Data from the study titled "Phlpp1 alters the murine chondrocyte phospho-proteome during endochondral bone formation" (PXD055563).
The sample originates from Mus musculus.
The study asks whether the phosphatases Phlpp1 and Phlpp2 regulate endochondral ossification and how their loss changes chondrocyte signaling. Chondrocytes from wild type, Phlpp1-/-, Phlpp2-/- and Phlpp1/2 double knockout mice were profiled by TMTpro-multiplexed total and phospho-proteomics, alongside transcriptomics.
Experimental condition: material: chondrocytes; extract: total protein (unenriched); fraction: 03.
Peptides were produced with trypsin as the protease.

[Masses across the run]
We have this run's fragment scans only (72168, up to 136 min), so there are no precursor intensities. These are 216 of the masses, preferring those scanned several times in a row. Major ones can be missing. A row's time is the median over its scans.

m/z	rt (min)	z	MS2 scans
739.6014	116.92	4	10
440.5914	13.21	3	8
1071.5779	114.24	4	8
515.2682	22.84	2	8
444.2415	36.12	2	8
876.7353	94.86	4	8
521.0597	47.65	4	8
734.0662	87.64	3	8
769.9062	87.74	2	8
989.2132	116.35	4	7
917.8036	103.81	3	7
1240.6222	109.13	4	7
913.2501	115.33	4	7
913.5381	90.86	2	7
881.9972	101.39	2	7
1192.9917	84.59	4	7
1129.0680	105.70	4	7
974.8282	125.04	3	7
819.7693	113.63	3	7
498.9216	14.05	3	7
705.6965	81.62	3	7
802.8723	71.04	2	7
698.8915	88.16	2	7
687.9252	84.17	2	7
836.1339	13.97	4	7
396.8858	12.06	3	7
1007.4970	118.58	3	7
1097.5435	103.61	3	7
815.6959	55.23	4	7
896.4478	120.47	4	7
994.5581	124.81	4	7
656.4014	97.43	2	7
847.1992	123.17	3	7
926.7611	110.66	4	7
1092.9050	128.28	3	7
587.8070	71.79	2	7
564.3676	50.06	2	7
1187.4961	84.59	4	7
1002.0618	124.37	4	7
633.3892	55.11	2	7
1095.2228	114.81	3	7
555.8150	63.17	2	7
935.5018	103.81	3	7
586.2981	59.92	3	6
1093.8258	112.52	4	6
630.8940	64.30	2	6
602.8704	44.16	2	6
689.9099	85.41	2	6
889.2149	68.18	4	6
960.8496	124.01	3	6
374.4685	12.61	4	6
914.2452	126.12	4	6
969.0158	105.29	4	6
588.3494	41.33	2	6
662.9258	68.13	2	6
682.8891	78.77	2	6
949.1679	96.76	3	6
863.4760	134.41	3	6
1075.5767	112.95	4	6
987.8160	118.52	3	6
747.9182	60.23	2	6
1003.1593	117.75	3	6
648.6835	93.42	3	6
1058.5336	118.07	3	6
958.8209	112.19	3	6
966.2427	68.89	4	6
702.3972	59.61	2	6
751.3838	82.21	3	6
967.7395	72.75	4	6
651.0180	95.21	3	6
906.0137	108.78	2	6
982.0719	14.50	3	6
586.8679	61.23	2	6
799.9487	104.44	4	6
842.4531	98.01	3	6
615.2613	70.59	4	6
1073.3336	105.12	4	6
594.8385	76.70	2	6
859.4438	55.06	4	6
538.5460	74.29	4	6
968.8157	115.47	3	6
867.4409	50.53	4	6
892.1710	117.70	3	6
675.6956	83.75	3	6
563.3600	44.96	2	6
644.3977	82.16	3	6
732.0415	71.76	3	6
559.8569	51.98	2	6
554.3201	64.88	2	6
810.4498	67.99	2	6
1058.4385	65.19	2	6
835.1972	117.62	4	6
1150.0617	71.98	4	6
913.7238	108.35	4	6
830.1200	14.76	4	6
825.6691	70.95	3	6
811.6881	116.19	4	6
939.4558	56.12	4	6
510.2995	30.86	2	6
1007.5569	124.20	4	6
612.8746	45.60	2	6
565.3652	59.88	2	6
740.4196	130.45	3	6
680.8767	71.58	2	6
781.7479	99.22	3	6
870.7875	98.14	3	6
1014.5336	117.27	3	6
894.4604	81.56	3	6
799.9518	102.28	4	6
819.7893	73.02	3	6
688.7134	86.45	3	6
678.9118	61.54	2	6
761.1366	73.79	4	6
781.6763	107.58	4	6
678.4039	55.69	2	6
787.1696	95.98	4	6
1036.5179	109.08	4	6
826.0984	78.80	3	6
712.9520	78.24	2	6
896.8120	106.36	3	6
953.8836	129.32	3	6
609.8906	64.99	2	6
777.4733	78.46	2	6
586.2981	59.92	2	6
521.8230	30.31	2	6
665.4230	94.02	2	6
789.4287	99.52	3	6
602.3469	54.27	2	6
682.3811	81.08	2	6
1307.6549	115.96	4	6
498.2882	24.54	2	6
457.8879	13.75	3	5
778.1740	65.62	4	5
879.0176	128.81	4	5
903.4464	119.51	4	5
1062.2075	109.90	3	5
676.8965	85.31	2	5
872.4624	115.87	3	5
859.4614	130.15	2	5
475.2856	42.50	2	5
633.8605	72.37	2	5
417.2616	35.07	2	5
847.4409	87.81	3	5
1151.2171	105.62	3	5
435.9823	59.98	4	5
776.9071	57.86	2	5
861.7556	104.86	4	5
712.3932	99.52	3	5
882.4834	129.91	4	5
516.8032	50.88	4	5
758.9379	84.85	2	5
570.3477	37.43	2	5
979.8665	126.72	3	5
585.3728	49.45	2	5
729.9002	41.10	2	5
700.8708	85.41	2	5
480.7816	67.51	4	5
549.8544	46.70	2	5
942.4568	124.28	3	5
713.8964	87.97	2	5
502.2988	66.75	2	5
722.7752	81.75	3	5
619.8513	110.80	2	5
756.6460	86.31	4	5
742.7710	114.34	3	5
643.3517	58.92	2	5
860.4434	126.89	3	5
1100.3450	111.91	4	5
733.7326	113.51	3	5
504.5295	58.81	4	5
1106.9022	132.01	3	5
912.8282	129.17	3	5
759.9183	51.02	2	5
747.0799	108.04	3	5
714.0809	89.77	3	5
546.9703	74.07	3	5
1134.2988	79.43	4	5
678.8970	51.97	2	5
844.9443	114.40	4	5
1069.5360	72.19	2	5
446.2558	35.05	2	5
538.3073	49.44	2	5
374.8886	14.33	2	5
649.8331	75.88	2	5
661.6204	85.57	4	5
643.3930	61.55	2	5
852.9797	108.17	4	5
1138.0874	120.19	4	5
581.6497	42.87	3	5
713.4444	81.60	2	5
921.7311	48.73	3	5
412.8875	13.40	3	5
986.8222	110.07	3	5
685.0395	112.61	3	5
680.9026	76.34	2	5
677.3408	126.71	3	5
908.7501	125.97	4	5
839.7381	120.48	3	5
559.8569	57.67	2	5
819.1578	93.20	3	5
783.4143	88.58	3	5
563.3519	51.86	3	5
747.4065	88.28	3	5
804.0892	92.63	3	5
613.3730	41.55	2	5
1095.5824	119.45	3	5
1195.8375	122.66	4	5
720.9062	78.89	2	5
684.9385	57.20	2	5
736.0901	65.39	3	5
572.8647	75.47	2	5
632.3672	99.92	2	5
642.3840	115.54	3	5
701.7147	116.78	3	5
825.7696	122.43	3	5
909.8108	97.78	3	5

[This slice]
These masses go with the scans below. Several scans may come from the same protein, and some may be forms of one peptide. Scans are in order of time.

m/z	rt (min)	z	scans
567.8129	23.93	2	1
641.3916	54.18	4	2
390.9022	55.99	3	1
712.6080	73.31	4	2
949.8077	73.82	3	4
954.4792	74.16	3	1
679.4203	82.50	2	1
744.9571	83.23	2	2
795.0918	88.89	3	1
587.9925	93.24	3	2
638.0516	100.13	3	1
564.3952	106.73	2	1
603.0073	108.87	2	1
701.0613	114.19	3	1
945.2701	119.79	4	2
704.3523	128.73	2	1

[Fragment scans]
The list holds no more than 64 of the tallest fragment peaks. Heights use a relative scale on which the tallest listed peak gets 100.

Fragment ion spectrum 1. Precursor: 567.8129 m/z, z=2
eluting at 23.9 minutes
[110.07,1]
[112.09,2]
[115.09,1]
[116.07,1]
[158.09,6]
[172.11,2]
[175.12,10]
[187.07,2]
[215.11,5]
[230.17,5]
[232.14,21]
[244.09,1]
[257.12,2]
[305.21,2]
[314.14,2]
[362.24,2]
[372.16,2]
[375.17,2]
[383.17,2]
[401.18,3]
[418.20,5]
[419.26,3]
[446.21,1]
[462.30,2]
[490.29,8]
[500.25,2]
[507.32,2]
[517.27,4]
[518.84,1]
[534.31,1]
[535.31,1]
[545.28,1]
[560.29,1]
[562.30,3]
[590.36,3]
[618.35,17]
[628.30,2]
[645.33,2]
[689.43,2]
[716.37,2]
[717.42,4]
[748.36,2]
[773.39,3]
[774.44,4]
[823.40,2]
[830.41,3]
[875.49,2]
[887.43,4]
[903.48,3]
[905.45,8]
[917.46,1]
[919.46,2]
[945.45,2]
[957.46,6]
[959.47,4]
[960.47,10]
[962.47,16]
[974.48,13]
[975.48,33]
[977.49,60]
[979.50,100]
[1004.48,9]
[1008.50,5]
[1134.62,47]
Peak identities:
175.12 y(1)
232.14 y(2)
418.20 y(4)
517.27 y(5)
645.33 y(6)
716.37 y(7)
773.39 y(8)
362.24 b(1)
419.26 b(2)
490.29 b(3)
618.35 b(4)
717.42 b(5)
774.44 b(6)
903.48 b(7)
158.09 y(1)-NH3
215.11 y(2)-NH3
401.18 y(4)-NH3
500.25 y(5)-NH3
628.30 y(6)-NH3
462.30 a(3)
590.36 a(4)
689.43 a(5)
875.49 a(7)
1134.62 precursor
244.09 internal GEG
257.12 internal GAQ
112.09 imm(R-NH3)
305.21 tag ion
First choice: [+304.2071]-GGAQVGEGR, 0.99
Protein: Lysyl oxidase homolog 2 (Loxl2, P58022)

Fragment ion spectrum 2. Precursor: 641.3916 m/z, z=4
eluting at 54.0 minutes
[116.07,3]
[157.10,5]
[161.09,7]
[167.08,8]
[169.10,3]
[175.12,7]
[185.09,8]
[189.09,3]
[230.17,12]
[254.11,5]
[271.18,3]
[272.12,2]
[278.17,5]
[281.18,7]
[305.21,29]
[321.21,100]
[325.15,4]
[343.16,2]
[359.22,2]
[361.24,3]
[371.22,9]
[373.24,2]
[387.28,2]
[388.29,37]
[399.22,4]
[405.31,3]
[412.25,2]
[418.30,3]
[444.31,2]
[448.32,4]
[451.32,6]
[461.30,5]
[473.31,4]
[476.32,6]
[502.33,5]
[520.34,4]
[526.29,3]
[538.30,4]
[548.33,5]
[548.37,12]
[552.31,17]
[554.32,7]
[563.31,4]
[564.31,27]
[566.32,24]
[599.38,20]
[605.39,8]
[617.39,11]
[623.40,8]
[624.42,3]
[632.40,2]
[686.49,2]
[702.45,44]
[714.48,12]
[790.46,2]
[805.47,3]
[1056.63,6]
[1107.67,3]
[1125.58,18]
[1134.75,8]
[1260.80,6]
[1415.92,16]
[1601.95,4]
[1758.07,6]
Peak identities:
451.32 y(1)
548.37 y(2)
605.39 y(3)
702.45 y(4)
1134.75 y(5)
624.42 y(6)++
1415.92 y(8)
1758.07 y(12)
189.09 b(2)
805.47 b(5)
161.09 a(2)
254.11 internal SPS-H2O
272.12 internal SPS
343.16 internal PSSA
599.38 internal PSK[+304.2071]-H2O
617.39 internal PSK[+304.2071]
714.48 internal PALK[+304.2071]
305.21 tag ion
First choice: TSPSK[+304.2071]PSSAPALK[+304.2071]PGPK[+304.2071], 0.99
Protein: Microtubule-associated protein 4 (Map4, P27546)

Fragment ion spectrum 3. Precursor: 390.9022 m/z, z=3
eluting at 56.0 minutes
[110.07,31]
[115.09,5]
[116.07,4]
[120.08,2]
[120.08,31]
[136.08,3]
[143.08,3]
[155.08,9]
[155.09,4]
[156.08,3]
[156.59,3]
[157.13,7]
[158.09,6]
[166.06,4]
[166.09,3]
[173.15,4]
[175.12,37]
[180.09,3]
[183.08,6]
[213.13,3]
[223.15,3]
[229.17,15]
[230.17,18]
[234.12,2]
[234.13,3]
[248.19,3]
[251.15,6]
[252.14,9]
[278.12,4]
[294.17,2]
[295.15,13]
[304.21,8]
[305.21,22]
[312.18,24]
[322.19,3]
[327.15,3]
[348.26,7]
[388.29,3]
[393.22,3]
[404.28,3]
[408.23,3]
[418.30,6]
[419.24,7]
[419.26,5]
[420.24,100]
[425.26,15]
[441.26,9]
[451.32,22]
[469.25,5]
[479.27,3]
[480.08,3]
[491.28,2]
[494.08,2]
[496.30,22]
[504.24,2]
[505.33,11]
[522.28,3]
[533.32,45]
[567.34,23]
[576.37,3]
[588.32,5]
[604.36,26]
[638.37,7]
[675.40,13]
Peak identities:
175.12 y(1)
312.18 y(2)
156.59 y(2)++
425.26 y(3)
213.13 y(3)++
496.30 y(4)
567.34 y(5)
638.37 y(6)
420.24 b(1)
533.32 b(2)
604.36 b(3)
675.40 b(4)
158.09 y(1)-NH3
294.17 y(2)-H2O
295.15 y(2)-NH3
408.23 y(3)-NH3
479.27 y(4)-NH3
505.33 a(2)
576.37 a(3)
115.09 internal AA-CO
143.08 internal AA
223.15 internal IH-CO
251.15 internal IH
322.19 internal AIH
393.22 internal AAIH
110.07 imm(H)
305.21 tag ion
First choice: [+304.2071]-DLAAAIHR, 0.99
Protein: Probable arginine--tRNA ligase, mitochondrial (Rars2, Q3U186)

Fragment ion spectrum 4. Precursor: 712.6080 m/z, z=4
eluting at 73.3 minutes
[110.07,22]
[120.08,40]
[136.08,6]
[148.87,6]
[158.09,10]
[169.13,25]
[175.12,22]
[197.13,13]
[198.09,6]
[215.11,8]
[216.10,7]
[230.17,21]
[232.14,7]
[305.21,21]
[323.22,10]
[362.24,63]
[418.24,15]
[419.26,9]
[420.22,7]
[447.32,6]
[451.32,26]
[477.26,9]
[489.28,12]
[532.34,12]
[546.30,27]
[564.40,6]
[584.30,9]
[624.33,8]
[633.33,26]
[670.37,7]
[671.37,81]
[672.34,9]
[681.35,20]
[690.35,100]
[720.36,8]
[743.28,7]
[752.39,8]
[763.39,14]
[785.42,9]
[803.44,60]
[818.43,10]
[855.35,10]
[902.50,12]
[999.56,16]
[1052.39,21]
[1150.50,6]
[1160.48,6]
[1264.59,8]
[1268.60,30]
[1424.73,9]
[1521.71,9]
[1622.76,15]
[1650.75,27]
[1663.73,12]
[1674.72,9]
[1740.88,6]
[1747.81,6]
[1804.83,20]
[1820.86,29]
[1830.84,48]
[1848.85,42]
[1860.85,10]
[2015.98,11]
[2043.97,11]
Peak identities:
175.12 y(1)
232.14 y(2)
418.24 y(4)
489.28 y(5)
546.30 y(6)
633.33 y(7)
690.35 y(8)
803.44 y(9)
902.50 y(10)
999.56 y(11)
1740.88 y(17)
362.24 b(1)
671.37 b(4)
818.43 b(5)
1521.71 b(11)
1650.75 b(12)
1747.81 b(13)
1848.85 b(14)
158.09 y(1)-NH3
215.11 y(2)-NH3
672.34 y(8)-H2O
785.42 y(9)-H2O
1830.84 b(14)-H2O
1622.76 a(12)
1820.86 a(14)
169.13 internal PV-CO
197.13 internal PV
198.09 internal SGA-H2O
216.10 internal SGA
120.08 imm(F)
305.21 tag ion
First choice: [+304.2071]-GPPDFSSDEEREPTPVLGSGASVGR, 0.99
Protein: Lamina-associated polypeptide 2, isoforms alpha/zeta (Tmpo, Q61033)

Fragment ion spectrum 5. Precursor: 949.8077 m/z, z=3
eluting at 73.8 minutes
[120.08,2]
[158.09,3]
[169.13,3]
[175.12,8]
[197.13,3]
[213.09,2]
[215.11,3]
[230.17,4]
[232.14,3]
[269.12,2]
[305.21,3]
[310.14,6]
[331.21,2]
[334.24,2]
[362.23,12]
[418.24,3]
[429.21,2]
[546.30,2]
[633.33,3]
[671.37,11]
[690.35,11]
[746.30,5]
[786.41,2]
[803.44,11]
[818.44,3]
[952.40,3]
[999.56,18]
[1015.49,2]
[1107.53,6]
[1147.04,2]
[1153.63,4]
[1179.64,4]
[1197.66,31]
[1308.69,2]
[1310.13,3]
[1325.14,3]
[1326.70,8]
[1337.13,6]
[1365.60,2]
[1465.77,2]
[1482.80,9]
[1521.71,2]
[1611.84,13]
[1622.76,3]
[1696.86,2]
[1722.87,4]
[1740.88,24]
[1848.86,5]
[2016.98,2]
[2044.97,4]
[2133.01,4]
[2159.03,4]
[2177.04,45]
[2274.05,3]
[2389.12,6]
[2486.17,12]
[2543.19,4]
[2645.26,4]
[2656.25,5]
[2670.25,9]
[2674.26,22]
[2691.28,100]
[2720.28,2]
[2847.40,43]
Same neutral mass as scan 4, at another charge and at about the same time. The peaks in common include that scan's y(2), y(4), y(6), y(7), y(8), y(9), y(11) and y(17).
Peak identities:
175.12 y(1)
232.14 y(2)
331.21 y(3)
418.24 y(4)
546.30 y(6)
633.33 y(7)
690.35 y(8)
803.44 y(9)
999.56 y(11)
1197.66 y(13)
1326.70 y(14)
1482.80 y(15)
1611.84 y(16)
1740.88 y(17)
1015.49 y(20)++
2177.04 y(21)
2389.12 y(23)
2486.17 y(24)
362.23 b(1)
671.37 b(4)
818.44 b(5)
1107.53 b(8)
1365.60 b(10)
1521.71 b(11)
1848.86 b(14)
2044.97 b(16)
158.09 y(1)-NH3
215.11 y(2)-NH3
786.41 y(9)-NH3
1179.64 y(13)-H2O
1308.69 y(14)-H2O
1465.77 y(15)-NH3
1722.87 y(17)-H2O
2159.03 y(21)-H2O
2274.05 y(22)-H2O
2656.25 b(24)-NH3
334.24 a(1)
2016.98 a(16)
2847.40 precursor
169.13 internal PV-CO
197.13 internal PV
213.09 internal PD
310.14 internal PPD
120.08 imm(F)
305.21 tag ion
First choice: [+304.2071]-GPPDFSSDEEREPTPVLGSGASVGR, 0.99
Protein: Lamina-associated polypeptide 2, isoforms alpha/zeta (Tmpo, Q61033)

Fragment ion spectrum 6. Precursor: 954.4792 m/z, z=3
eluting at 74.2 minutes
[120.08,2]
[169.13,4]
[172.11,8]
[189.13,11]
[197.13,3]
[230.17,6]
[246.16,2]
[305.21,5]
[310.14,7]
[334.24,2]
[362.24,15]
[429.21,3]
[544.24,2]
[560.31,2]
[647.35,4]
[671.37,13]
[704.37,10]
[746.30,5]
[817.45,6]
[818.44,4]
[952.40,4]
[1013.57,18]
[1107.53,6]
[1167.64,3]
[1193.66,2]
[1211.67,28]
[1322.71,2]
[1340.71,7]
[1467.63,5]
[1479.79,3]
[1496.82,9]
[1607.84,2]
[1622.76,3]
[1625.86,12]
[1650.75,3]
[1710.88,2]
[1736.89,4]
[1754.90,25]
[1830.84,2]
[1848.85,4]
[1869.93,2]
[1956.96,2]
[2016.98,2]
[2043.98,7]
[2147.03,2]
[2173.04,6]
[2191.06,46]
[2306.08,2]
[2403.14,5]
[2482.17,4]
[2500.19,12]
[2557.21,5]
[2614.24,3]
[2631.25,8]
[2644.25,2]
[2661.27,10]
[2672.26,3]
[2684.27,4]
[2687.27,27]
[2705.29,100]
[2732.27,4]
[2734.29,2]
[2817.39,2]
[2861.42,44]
Relative to scan 4, the neutral mass is about 14.01 Da heavier. Recurring here: that scan's b(1), b(4), b(5), b(12) and b(14). Moved by the same mass: that scan's y(1) to 189.13, y(2) to 246.16, y(6) to 560.31, y(7) to 647.35, y(8) to 704.37.
Peak identities:
189.13 y(1)
246.16 y(2)
560.31 y(6)
647.35 y(7)
704.37 y(8)
817.45 y(9)
1013.57 y(11)
1211.67 y(13)
1340.71 y(14)
1496.82 y(15)
1625.86 y(16)
1754.90 y(17)
1869.93 y(18)
1956.96 y(19)
2043.98 y(20)
2191.06 y(21)
2306.08 y(22)
2403.14 y(23)
2500.19 y(24)
362.24 b(1)
671.37 b(4)
818.44 b(5)
1107.53 b(8)
1650.75 b(12)
1848.85 b(14)
172.11 y(1)-NH3
1193.66 y(13)-H2O
1322.71 y(14)-H2O
1479.79 y(15)-NH3
1607.84 y(16)-H2O
1736.89 y(17)-H2O
2173.04 y(21)-H2O
2482.17 y(24)-H2O
1830.84 b(14)-H2O
334.24 a(1)
1622.76 a(12)
2861.42 precursor
169.13 internal PV-CO
197.13 internal PV
310.14 internal PPD
544.24 internal EERE
120.08 imm(F)
305.21 tag ion
First choice: [+304.2071]-GPPDFSSDEEREPTPVLGSGASVGR[+14.0157], 0.90
Protein: Lamina-associated polypeptide 2, isoforms alpha/zeta (Tmpo, Q61033)

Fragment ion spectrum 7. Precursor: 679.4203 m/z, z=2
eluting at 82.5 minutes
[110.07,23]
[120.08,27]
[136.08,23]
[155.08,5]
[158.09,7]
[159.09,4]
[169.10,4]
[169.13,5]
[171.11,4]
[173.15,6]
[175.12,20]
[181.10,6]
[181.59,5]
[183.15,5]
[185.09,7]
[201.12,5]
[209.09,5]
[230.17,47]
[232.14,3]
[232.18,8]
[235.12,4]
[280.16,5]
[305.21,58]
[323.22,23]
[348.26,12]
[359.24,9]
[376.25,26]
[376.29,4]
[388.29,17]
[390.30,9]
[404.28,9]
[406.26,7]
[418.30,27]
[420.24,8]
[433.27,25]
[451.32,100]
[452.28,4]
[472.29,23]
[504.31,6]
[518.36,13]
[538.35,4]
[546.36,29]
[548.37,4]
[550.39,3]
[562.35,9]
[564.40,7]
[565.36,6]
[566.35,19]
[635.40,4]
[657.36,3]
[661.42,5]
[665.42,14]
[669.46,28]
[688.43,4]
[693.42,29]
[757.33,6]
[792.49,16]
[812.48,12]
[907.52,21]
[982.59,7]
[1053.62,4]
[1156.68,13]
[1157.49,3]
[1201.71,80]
Peak identities:
451.32 y(1)
566.35 y(2)
665.42 y(3)
812.48 y(4)
982.59 y(6)
376.25 b(1)
433.27 b(2)
546.36 b(3)
693.42 b(4)
792.49 b(5)
907.52 b(6)
348.26 a(1)
518.36 a(3)
120.08 imm(F)
305.21 tag ion
First choice: [+304.2071]-AGLFVDK[+304.2071], 0.99
Protein: Cell surface hyaluronidase (Cemip2, Q5FWI3)

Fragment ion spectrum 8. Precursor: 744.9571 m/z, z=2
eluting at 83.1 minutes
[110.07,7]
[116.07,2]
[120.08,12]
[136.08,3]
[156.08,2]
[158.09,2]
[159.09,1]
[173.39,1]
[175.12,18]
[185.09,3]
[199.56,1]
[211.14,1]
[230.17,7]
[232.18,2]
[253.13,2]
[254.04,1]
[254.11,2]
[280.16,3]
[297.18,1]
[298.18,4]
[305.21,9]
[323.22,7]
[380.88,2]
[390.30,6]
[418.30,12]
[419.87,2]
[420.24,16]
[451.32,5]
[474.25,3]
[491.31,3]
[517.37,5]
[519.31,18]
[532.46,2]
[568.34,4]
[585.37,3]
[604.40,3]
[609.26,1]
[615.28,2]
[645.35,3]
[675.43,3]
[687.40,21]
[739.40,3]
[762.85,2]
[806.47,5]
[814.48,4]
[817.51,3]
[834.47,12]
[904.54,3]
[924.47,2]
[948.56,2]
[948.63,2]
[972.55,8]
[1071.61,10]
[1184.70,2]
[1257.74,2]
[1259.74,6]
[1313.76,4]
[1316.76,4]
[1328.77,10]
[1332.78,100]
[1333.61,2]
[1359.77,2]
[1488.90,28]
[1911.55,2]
Peak identities:
175.12 y(1)
585.37 y(5)
814.48 y(8)
972.55 y(10)
1071.61 y(11)
418.30 b(1)
517.37 b(2)
604.40 b(3)
675.43 b(4)
817.51 b(6)
904.54 b(7)
158.09 y(1)-NH3
568.34 y(5)-NH3
390.30 a(1)
1488.90 precursor
280.16 internal PSL-H2O
298.18 internal PSL
305.21 tag ion
First choice: [+304.2071]-LVSAAASPSLIR, 0.99
Protein: Lamina-associated polypeptide 2, isoforms alpha/zeta (Tmpo, Q61033)

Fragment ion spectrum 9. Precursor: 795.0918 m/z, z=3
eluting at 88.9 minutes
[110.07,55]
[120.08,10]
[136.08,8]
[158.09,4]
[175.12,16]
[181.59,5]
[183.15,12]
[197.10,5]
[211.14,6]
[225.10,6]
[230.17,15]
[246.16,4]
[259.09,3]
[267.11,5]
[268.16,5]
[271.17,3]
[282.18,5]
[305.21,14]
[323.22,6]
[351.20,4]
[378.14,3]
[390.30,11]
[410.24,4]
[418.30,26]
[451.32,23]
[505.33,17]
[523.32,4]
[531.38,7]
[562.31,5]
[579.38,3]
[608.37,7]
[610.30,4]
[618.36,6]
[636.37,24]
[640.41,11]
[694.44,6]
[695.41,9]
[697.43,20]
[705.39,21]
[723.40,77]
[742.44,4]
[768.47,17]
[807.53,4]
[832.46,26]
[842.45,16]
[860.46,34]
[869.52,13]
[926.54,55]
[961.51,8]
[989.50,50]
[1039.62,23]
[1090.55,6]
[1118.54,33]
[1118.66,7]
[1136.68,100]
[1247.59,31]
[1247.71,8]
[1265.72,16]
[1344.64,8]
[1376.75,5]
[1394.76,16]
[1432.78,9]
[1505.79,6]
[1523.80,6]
Peak identities:
175.12 y(1)
246.16 y(2)
640.41 y(6)
697.43 y(7)
768.47 y(8)
869.52 y(9)
926.54 y(10)
1039.62 y(11)
1136.68 y(12)
1265.72 y(13)
1394.76 y(14)
1523.80 y(15)
418.30 b(1)
505.33 b(2)
636.37 b(3)
723.40 b(4)
860.46 b(5)
989.50 b(6)
1118.54 b(7)
1247.59 b(8)
1344.64 b(9)
158.09 y(1)-NH3
1118.66 y(12)-H2O
1247.71 y(13)-H2O
1376.75 y(14)-H2O
1505.79 y(15)-H2O
618.36 b(3)-H2O
705.39 b(4)-H2O
842.45 b(5)-H2O
390.30 a(1)
608.37 a(3)
695.41 a(4)
832.46 a(5)
961.51 a(6)
1090.55 a(7)
183.15 internal PL-CO
197.10 internal SH-CO
211.14 internal PL
225.10 internal SH
259.09 internal EE
267.11 internal HE
268.16 internal PLG
282.18 internal PLA
110.07 imm(H)
305.21 tag ion
First choice: [+304.2071]-ISMSHEEEPLGTAGPLALAR, 0.99
Protein: Mannose-1-phosphate guanylyltransferase catalytic subunit beta (Gmppb, Q8BTZ7)

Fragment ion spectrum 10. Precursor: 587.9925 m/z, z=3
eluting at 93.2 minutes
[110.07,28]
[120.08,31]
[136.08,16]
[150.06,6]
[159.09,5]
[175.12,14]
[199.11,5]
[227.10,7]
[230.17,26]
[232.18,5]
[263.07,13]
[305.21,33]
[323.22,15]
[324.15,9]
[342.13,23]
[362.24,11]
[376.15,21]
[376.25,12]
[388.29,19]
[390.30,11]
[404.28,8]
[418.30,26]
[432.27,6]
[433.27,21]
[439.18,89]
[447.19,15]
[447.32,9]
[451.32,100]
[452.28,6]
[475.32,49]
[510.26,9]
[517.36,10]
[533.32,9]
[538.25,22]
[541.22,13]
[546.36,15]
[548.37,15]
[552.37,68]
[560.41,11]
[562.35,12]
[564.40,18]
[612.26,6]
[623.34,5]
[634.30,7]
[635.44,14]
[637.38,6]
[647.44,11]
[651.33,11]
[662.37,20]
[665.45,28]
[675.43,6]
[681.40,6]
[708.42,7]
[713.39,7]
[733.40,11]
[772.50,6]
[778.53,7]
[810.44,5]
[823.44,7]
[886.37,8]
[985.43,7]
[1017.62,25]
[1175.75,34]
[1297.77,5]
Peak identities:
451.32 y(1)
552.37 y(2)
665.45 y(3)
778.53 y(4)
263.07 b(2)
376.15 b(3)
447.19 b(4)
647.44 y(3)-H2O
1297.77 y(9)-H2O
324.15 internal PPE
342.13 internal PED
439.18 internal PPED
538.25 internal PPEDV
651.33 internal PPEDVL
305.21 tag ion
First choice: M[+15.9949]DLAPPEDVLLTK[+304.2071], 0.99
Protein: Microtubule-associated protein 4 (Map4, P27546)

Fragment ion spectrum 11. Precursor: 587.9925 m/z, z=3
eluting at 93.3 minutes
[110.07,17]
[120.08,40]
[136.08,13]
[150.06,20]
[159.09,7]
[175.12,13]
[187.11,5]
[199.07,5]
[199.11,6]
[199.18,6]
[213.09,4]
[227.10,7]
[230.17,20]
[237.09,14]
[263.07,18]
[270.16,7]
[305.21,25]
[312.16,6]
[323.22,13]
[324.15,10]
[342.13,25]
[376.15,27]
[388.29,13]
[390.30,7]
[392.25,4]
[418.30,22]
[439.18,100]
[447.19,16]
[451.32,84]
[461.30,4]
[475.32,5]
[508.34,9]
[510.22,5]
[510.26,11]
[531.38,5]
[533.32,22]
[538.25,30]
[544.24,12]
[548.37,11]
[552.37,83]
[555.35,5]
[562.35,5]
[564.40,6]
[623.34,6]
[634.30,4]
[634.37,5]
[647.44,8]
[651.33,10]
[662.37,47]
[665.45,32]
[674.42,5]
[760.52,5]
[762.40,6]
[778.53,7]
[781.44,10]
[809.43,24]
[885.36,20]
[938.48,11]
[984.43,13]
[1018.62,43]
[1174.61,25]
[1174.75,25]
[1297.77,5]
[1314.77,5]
The same precursor as scan 10 and at about the same time. Recurring here: scan 10's b(2), b(3), b(4), y(1), y(2), y(3) and y(4).
Peak identities:
451.32 y(1)
552.37 y(2)
665.45 y(3)
778.53 y(4)
263.07 b(2)
376.15 b(3)
447.19 b(4)
544.24 b(5)
885.36 b(8)
984.43 b(9)
647.44 y(3)-H2O
760.52 y(4)-H2O
1297.77 y(9)-H2O
199.07 b(2)-CH4SO
312.16 b(3)-CH4SO
324.15 internal PPE
342.13 internal PED
439.18 internal PPED
538.25 internal PPEDV
651.33 internal PPEDVL
305.21 tag ion
First choice: M[+15.9949]DLAPPEDVLLTK[+304.2071], 0.99
Protein: Microtubule-associated protein 4 (Map4, P27546)

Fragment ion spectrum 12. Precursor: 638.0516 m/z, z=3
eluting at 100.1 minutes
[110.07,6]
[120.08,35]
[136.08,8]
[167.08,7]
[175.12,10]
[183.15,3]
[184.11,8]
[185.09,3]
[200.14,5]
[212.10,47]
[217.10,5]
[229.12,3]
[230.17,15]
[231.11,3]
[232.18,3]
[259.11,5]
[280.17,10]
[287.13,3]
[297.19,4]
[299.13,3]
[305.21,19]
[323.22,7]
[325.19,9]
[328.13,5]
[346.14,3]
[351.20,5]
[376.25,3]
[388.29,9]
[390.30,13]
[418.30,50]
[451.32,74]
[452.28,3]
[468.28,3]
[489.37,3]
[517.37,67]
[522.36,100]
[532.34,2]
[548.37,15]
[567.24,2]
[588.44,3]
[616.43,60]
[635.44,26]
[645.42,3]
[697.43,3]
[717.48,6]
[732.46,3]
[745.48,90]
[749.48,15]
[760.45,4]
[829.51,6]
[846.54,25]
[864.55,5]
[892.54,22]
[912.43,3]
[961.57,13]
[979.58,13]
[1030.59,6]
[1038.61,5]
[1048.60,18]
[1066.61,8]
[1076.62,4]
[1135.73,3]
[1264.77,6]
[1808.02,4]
Peak identities:
451.32 y(1)
522.36 y(2)
635.44 y(3)
749.48 y(4)
846.54 y(5)
418.30 b(1)
517.37 b(2)
616.43 b(3)
745.48 b(4)
892.54 b(5)
979.58 b(6)
1066.61 b(7)
732.46 y(4)-NH3
829.51 y(5)-NH3
961.57 b(6)-H2O
1048.60 b(7)-H2O
390.30 a(1)
489.37 a(2)
588.44 a(3)
717.48 a(4)
864.55 a(5)
1038.61 a(7)
167.08 internal SP-H2O
184.11 internal PN-CO
185.09 internal SP
212.10 internal PN
229.12 internal VE
299.13 internal SPN
325.19 internal PNI
120.08 imm(F)
305.21 tag ion
First choice: [+304.2071]-IVVEFSSPNIAK[+304.2071], 0.99
Protein: Probable arginine--tRNA ligase, mitochondrial (Rars2, Q3U186)

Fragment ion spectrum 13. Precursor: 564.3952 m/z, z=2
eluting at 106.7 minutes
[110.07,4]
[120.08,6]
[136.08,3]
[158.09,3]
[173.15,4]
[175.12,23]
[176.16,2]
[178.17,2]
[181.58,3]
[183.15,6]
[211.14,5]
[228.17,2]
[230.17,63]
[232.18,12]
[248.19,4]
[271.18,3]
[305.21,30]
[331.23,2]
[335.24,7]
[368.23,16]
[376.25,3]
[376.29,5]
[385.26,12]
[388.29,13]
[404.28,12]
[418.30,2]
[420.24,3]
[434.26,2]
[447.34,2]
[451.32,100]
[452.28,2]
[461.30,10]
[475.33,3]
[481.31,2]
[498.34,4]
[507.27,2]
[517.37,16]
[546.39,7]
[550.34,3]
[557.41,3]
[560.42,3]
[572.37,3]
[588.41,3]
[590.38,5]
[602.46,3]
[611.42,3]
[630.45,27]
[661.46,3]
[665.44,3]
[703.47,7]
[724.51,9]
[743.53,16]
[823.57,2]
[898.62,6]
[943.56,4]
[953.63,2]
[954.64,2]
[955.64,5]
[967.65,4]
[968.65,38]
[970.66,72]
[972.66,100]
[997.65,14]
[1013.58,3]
Peak identities:
175.12 y(1)
385.26 y(3)
498.34 y(4)
611.42 y(5)
724.51 y(6)
404.28 b(1)
517.37 b(2)
630.45 b(3)
743.53 b(4)
158.09 y(1)-NH3
368.23 y(3)-NH3
481.31 y(4)-NH3
376.29 a(1)
602.46 a(3)
305.21 tag ion
First choice: [+304.2071]-VILLLPR, 0.45; alternatively [+304.2071]-VLLLLPR, 0.45; alternatively [+304.2071]-VILLPLR, 0.05
Protein: Putative methyltransferase NSUN7 (Nsun7, Q14AW5)

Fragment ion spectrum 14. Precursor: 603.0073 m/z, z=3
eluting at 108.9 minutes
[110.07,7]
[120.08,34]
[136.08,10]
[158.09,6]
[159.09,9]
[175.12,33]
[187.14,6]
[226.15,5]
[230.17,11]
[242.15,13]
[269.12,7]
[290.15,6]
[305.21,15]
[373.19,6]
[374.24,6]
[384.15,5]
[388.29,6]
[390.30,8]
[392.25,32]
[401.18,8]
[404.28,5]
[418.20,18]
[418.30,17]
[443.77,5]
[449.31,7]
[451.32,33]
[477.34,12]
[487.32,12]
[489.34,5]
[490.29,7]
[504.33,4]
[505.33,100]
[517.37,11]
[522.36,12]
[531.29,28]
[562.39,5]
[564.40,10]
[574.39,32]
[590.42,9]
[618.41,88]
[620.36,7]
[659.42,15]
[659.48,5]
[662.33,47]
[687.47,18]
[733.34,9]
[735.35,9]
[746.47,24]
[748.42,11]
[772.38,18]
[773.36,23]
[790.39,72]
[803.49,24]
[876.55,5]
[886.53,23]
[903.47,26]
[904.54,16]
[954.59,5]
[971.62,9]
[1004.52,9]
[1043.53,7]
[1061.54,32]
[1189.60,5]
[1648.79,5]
Peak identities:
175.12 y(1)
290.15 y(2)
418.20 y(3)
531.29 y(4)
662.33 y(5)
790.39 y(6)
903.47 y(7)
1004.52 y(8)
1061.54 y(9)
1189.60 y(10)
392.25 b(1)
505.33 b(2)
618.41 b(3)
746.47 b(4)
803.49 b(5)
904.54 b(6)
158.09 y(1)-NH3
401.18 y(3)-NH3
772.38 y(6)-H2O
773.36 y(6)-NH3
1043.53 y(9)-H2O
487.32 b(2)-H2O
886.53 b(6)-H2O
477.34 a(2)
590.42 a(3)
876.55 a(6)
242.15 internal LQ
373.19 internal IQM
305.21 tag ion
First choice: [+304.2071]-SLLQGTIQMIQDR, 0.99
Protein: Cell surface hyaluronidase (Cemip2, Q5FWI3)

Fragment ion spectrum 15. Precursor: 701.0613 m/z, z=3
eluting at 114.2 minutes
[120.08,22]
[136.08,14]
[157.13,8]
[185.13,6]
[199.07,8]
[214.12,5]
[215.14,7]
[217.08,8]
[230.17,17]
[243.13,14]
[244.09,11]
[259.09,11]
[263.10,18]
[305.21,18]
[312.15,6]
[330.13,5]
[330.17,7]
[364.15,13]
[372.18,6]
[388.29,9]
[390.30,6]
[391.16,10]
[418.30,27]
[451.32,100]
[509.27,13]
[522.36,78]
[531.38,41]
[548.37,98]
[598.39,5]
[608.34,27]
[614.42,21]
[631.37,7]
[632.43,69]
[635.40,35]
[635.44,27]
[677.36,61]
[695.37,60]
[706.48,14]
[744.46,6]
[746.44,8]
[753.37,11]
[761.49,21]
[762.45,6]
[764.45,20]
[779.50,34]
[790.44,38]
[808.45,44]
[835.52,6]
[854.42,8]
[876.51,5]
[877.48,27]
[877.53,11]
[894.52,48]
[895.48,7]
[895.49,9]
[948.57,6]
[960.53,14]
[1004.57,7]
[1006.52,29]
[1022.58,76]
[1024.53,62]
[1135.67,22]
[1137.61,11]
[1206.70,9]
Peak identities:
451.32 y(1)
522.36 y(2)
635.44 y(3)
706.48 y(4)
835.52 y(5)
509.27 b(2)
608.34 b(3)
695.37 b(4)
808.45 b(5)
895.49 b(6)
1024.53 b(7)
1137.61 b(8)
631.37 b(4)-CH4SO
677.36 b(4)-H2O
744.46 b(5)-CH4SO
790.44 b(5)-H2O
877.48 b(6)-H2O
960.53 b(7)-CH4SO
1006.52 b(7)-H2O
157.13 internal AL-CO
185.13 internal AL
199.07 internal SE-H2O
215.14 internal EI-CO
217.08 internal SE
243.13 internal EI
259.09 internal EE
312.15 internal LSE-H2O
330.13 internal EEA
330.17 internal LSE
372.18 internal EIE
305.21 tag ion
First choice: [+304.2071]-GM[+15.9949]VSLSEIEEALAK[+304.2071], 0.99
Protein: Microtubule-associated protein 4 (Map4, P27546)

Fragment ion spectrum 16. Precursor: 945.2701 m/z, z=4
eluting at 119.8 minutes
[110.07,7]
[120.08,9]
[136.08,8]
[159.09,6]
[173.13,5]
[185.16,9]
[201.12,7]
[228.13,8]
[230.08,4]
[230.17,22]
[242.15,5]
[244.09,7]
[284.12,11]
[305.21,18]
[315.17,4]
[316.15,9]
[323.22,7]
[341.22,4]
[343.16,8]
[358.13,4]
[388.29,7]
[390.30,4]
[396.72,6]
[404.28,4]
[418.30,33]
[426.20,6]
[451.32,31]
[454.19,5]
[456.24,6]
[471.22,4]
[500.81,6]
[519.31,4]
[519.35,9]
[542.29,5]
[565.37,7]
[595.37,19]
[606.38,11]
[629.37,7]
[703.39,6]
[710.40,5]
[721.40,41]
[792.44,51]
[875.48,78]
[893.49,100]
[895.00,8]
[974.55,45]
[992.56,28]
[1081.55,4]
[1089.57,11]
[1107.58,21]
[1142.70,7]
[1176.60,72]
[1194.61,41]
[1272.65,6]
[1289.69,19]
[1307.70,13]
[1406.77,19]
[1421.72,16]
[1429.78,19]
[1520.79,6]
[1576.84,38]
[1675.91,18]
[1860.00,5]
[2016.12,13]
Peak identities:
451.32 y(1)
595.37 y(3)
710.40 y(4)
1142.70 y(5)
629.37 y(6)++
1429.78 y(8)
1576.84 y(9)
1675.91 y(10)
895.00 y(11)++
2016.12 y(14)
418.30 b(1)
519.35 b(2)
606.38 b(3)
721.40 b(4)
792.44 b(5)
893.49 b(6)
992.56 b(7)
1107.58 b(8)
1194.61 b(9)
1307.70 b(10)
1406.77 b(11)
703.39 b(4)-H2O
875.48 b(6)-H2O
974.55 b(7)-H2O
1089.57 b(8)-H2O
1176.60 b(9)-H2O
1289.69 b(10)-H2O
390.30 a(1)
173.13 internal TV-CO
201.12 internal TV
228.13 internal GGL
230.08 internal DGG
242.15 internal IQ
244.09 internal QD
316.15 internal TVD
341.22 internal VIQ
343.16 internal DGGL
358.13 internal QDGG
456.24 internal VIQD
120.08 imm(F)
305.21 tag ion
First choice: [+304.2071]-LTSDATVDSIVIQDGGLLVFGDDK[+304.2071]DGSK[+304.2071], 0.99
Protein: Cell surface hyaluronidase (Cemip2, Q5FWI3)

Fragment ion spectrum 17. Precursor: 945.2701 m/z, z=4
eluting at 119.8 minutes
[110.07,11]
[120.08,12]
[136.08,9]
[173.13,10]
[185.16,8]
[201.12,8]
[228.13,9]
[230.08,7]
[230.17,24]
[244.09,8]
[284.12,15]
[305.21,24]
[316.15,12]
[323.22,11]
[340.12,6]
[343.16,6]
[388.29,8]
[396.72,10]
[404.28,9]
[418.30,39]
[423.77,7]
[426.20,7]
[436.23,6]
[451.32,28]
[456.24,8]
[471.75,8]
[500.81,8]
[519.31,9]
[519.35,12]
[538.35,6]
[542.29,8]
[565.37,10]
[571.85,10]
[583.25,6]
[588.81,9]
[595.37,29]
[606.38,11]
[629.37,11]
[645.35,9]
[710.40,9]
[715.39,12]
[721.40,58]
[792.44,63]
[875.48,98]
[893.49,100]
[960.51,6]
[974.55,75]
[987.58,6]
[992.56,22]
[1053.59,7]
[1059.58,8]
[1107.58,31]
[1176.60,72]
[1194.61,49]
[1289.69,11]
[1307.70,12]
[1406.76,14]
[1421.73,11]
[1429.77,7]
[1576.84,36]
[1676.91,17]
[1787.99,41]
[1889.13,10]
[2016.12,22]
The same precursor as scan 16 and at about the same time. The peaks in common include scan 16's b(11), y(1), y(3), y(4), y(6)++, y(8), y(9) and y(14).
Peak identities:
451.32 y(1)
538.35 y(2)
595.37 y(3)
710.40 y(4)
571.85 y(5)++
629.37 y(6)++
1429.77 y(8)
715.39 y(8)++
1576.84 y(9)
2016.12 y(14)
418.30 b(1)
519.35 b(2)
606.38 b(3)
721.40 b(4)
792.44 b(5)
893.49 b(6)
992.56 b(7)
1107.58 b(8)
1194.61 b(9)
1307.70 b(10)
1406.76 b(11)
875.48 b(6)-H2O
974.55 b(7)-H2O
1176.60 b(9)-H2O
1289.69 b(10)-H2O
173.13 internal TV-CO
201.12 internal TV
228.13 internal GGL
230.08 internal DGG
244.09 internal QD
316.15 internal TVD
343.16 internal DGGL
456.24 internal VIQD
120.08 imm(F)
305.21 tag ion
First choice: [+304.2071]-LTSDATVDSIVIQDGGLLVFGDDK[+304.2071]DGSK[+304.2071], 0.99
Protein: Cell surface hyaluronidase (Cemip2, Q5FWI3)

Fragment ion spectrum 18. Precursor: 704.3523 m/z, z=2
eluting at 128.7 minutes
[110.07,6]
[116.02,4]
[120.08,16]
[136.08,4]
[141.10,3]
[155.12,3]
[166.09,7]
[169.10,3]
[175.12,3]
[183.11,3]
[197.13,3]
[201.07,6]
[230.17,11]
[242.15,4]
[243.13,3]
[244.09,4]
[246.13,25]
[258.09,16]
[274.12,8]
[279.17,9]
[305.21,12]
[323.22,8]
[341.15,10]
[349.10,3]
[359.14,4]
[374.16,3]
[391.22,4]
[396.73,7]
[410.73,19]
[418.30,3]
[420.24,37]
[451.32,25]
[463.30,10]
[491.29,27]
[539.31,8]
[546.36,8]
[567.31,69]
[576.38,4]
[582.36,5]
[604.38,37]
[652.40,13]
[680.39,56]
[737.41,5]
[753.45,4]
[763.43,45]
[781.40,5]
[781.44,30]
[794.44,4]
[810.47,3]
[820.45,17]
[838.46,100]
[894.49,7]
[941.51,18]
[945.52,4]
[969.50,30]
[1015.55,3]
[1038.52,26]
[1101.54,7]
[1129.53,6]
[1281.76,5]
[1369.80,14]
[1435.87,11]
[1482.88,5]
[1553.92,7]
Peak identities:
166.09 y(1)
279.17 y(2)
420.24 b(1)
567.31 b(2)
680.39 b(3)
781.44 b(4)
838.46 b(5)
969.50 b(6)
1129.53 b(7)
763.43 b(4)-H2O
820.45 b(5)-H2O
539.31 a(2)
652.40 a(3)
753.45 a(4)
810.47 a(5)
941.51 a(6)
1101.54 a(7)
246.13 internal C[+57.0215]L-CO
274.12 internal C[+57.0215]L
349.10 internal GMC[+57.0215]
120.08 imm(F)
305.21 tag ion
First choice: [+304.2071]-DFLTGMC[+57.0215]LF, 0.99
Protein: Mannose-1-phosphate guanylyltransferase catalytic subunit beta (Gmppb, Q8BTZ7)

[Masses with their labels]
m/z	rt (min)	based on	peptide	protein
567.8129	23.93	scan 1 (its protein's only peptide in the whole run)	[+304.2071]-GGAQVGEGR	Loxl2 (rests on one peptide)
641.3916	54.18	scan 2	TSPSK[+304.2071]PSSAPALK[+304.2071]PGPK[+304.2071]	Map4
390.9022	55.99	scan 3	[+304.2071]-DLAAAIHR	Rars2
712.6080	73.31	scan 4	[+304.2071]-GPPDFSSDEEREPTPVLGSGASVGR	Tmpo
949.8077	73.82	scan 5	[+304.2071]-GPPDFSSDEEREPTPVLGSGASVGR	Tmpo
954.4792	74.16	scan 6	[+304.2071]-GPPDFSSDEEREPTPVLGSGASVGR[+14.0157]	Tmpo
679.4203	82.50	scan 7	[+304.2071]-AGLFVDK[+304.2071]	Cemip2
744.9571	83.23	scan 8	[+304.2071]-LVSAAASPSLIR	Tmpo
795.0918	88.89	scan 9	[+304.2071]-ISMSHEEEPLGTAGPLALAR	Gmppb
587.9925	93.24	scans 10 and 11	M[+15.9949]DLAPPEDVLLTK[+304.2071]	Map4
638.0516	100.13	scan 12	[+304.2071]-IVVEFSSPNIAK[+304.2071]	Rars2
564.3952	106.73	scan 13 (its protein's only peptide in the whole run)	[+304.2071]-VILLLPR (I or L uncertain)	Nsun7 (rests on one peptide)
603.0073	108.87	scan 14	[+304.2071]-SLLQGTIQMIQDR	Cemip2
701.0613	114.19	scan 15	[+304.2071]-GM[+15.9949]VSLSEIEEALAK[+304.2071]	Map4
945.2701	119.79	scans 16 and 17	[+304.2071]-LTSDATVDSIVIQDGGLLVFGDDK[+304.2071]DGSK[+304.2071]	Cemip2
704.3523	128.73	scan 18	[+304.2071]-DFLTGMC[+57.0215]LF	Gmppb

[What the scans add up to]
- Scans 2, 10, 11 and 15: 3 peptides of Microtubule-associated protein 4 (Map4, P27546). These scans cover residues 357-369, 378-391 and 759-775 of its 1125 residues.
- Scans 3 and 12: 2 peptides of Probable arginine--tRNA ligase, mitochondrial (Rars2, Q3U186). These scans cover residues 127-138 and 326-333 of its 578 residues.
- Scans 4, 5, 6 and 8: 2 peptides of Lamina-associated polypeptide 2, isoforms alpha/zeta (Tmpo, Q61033). These scans cover residues 61-85 and 302-313 of its 693 residues.
- Scans 7, 14, 16 and 17: 3 peptides of Cell surface hyaluronidase (Cemip2, Q5FWI3). These scans cover residues 143-170, 321-333 and 727-733 of its 1383 residues.
- Scans 9 and 18: 2 peptides of Mannose-1-phosphate guanylyltransferase catalytic subunit beta (Gmppb, Q8BTZ7). These scans cover residues 75-94 and 224-232 of its 360 residues.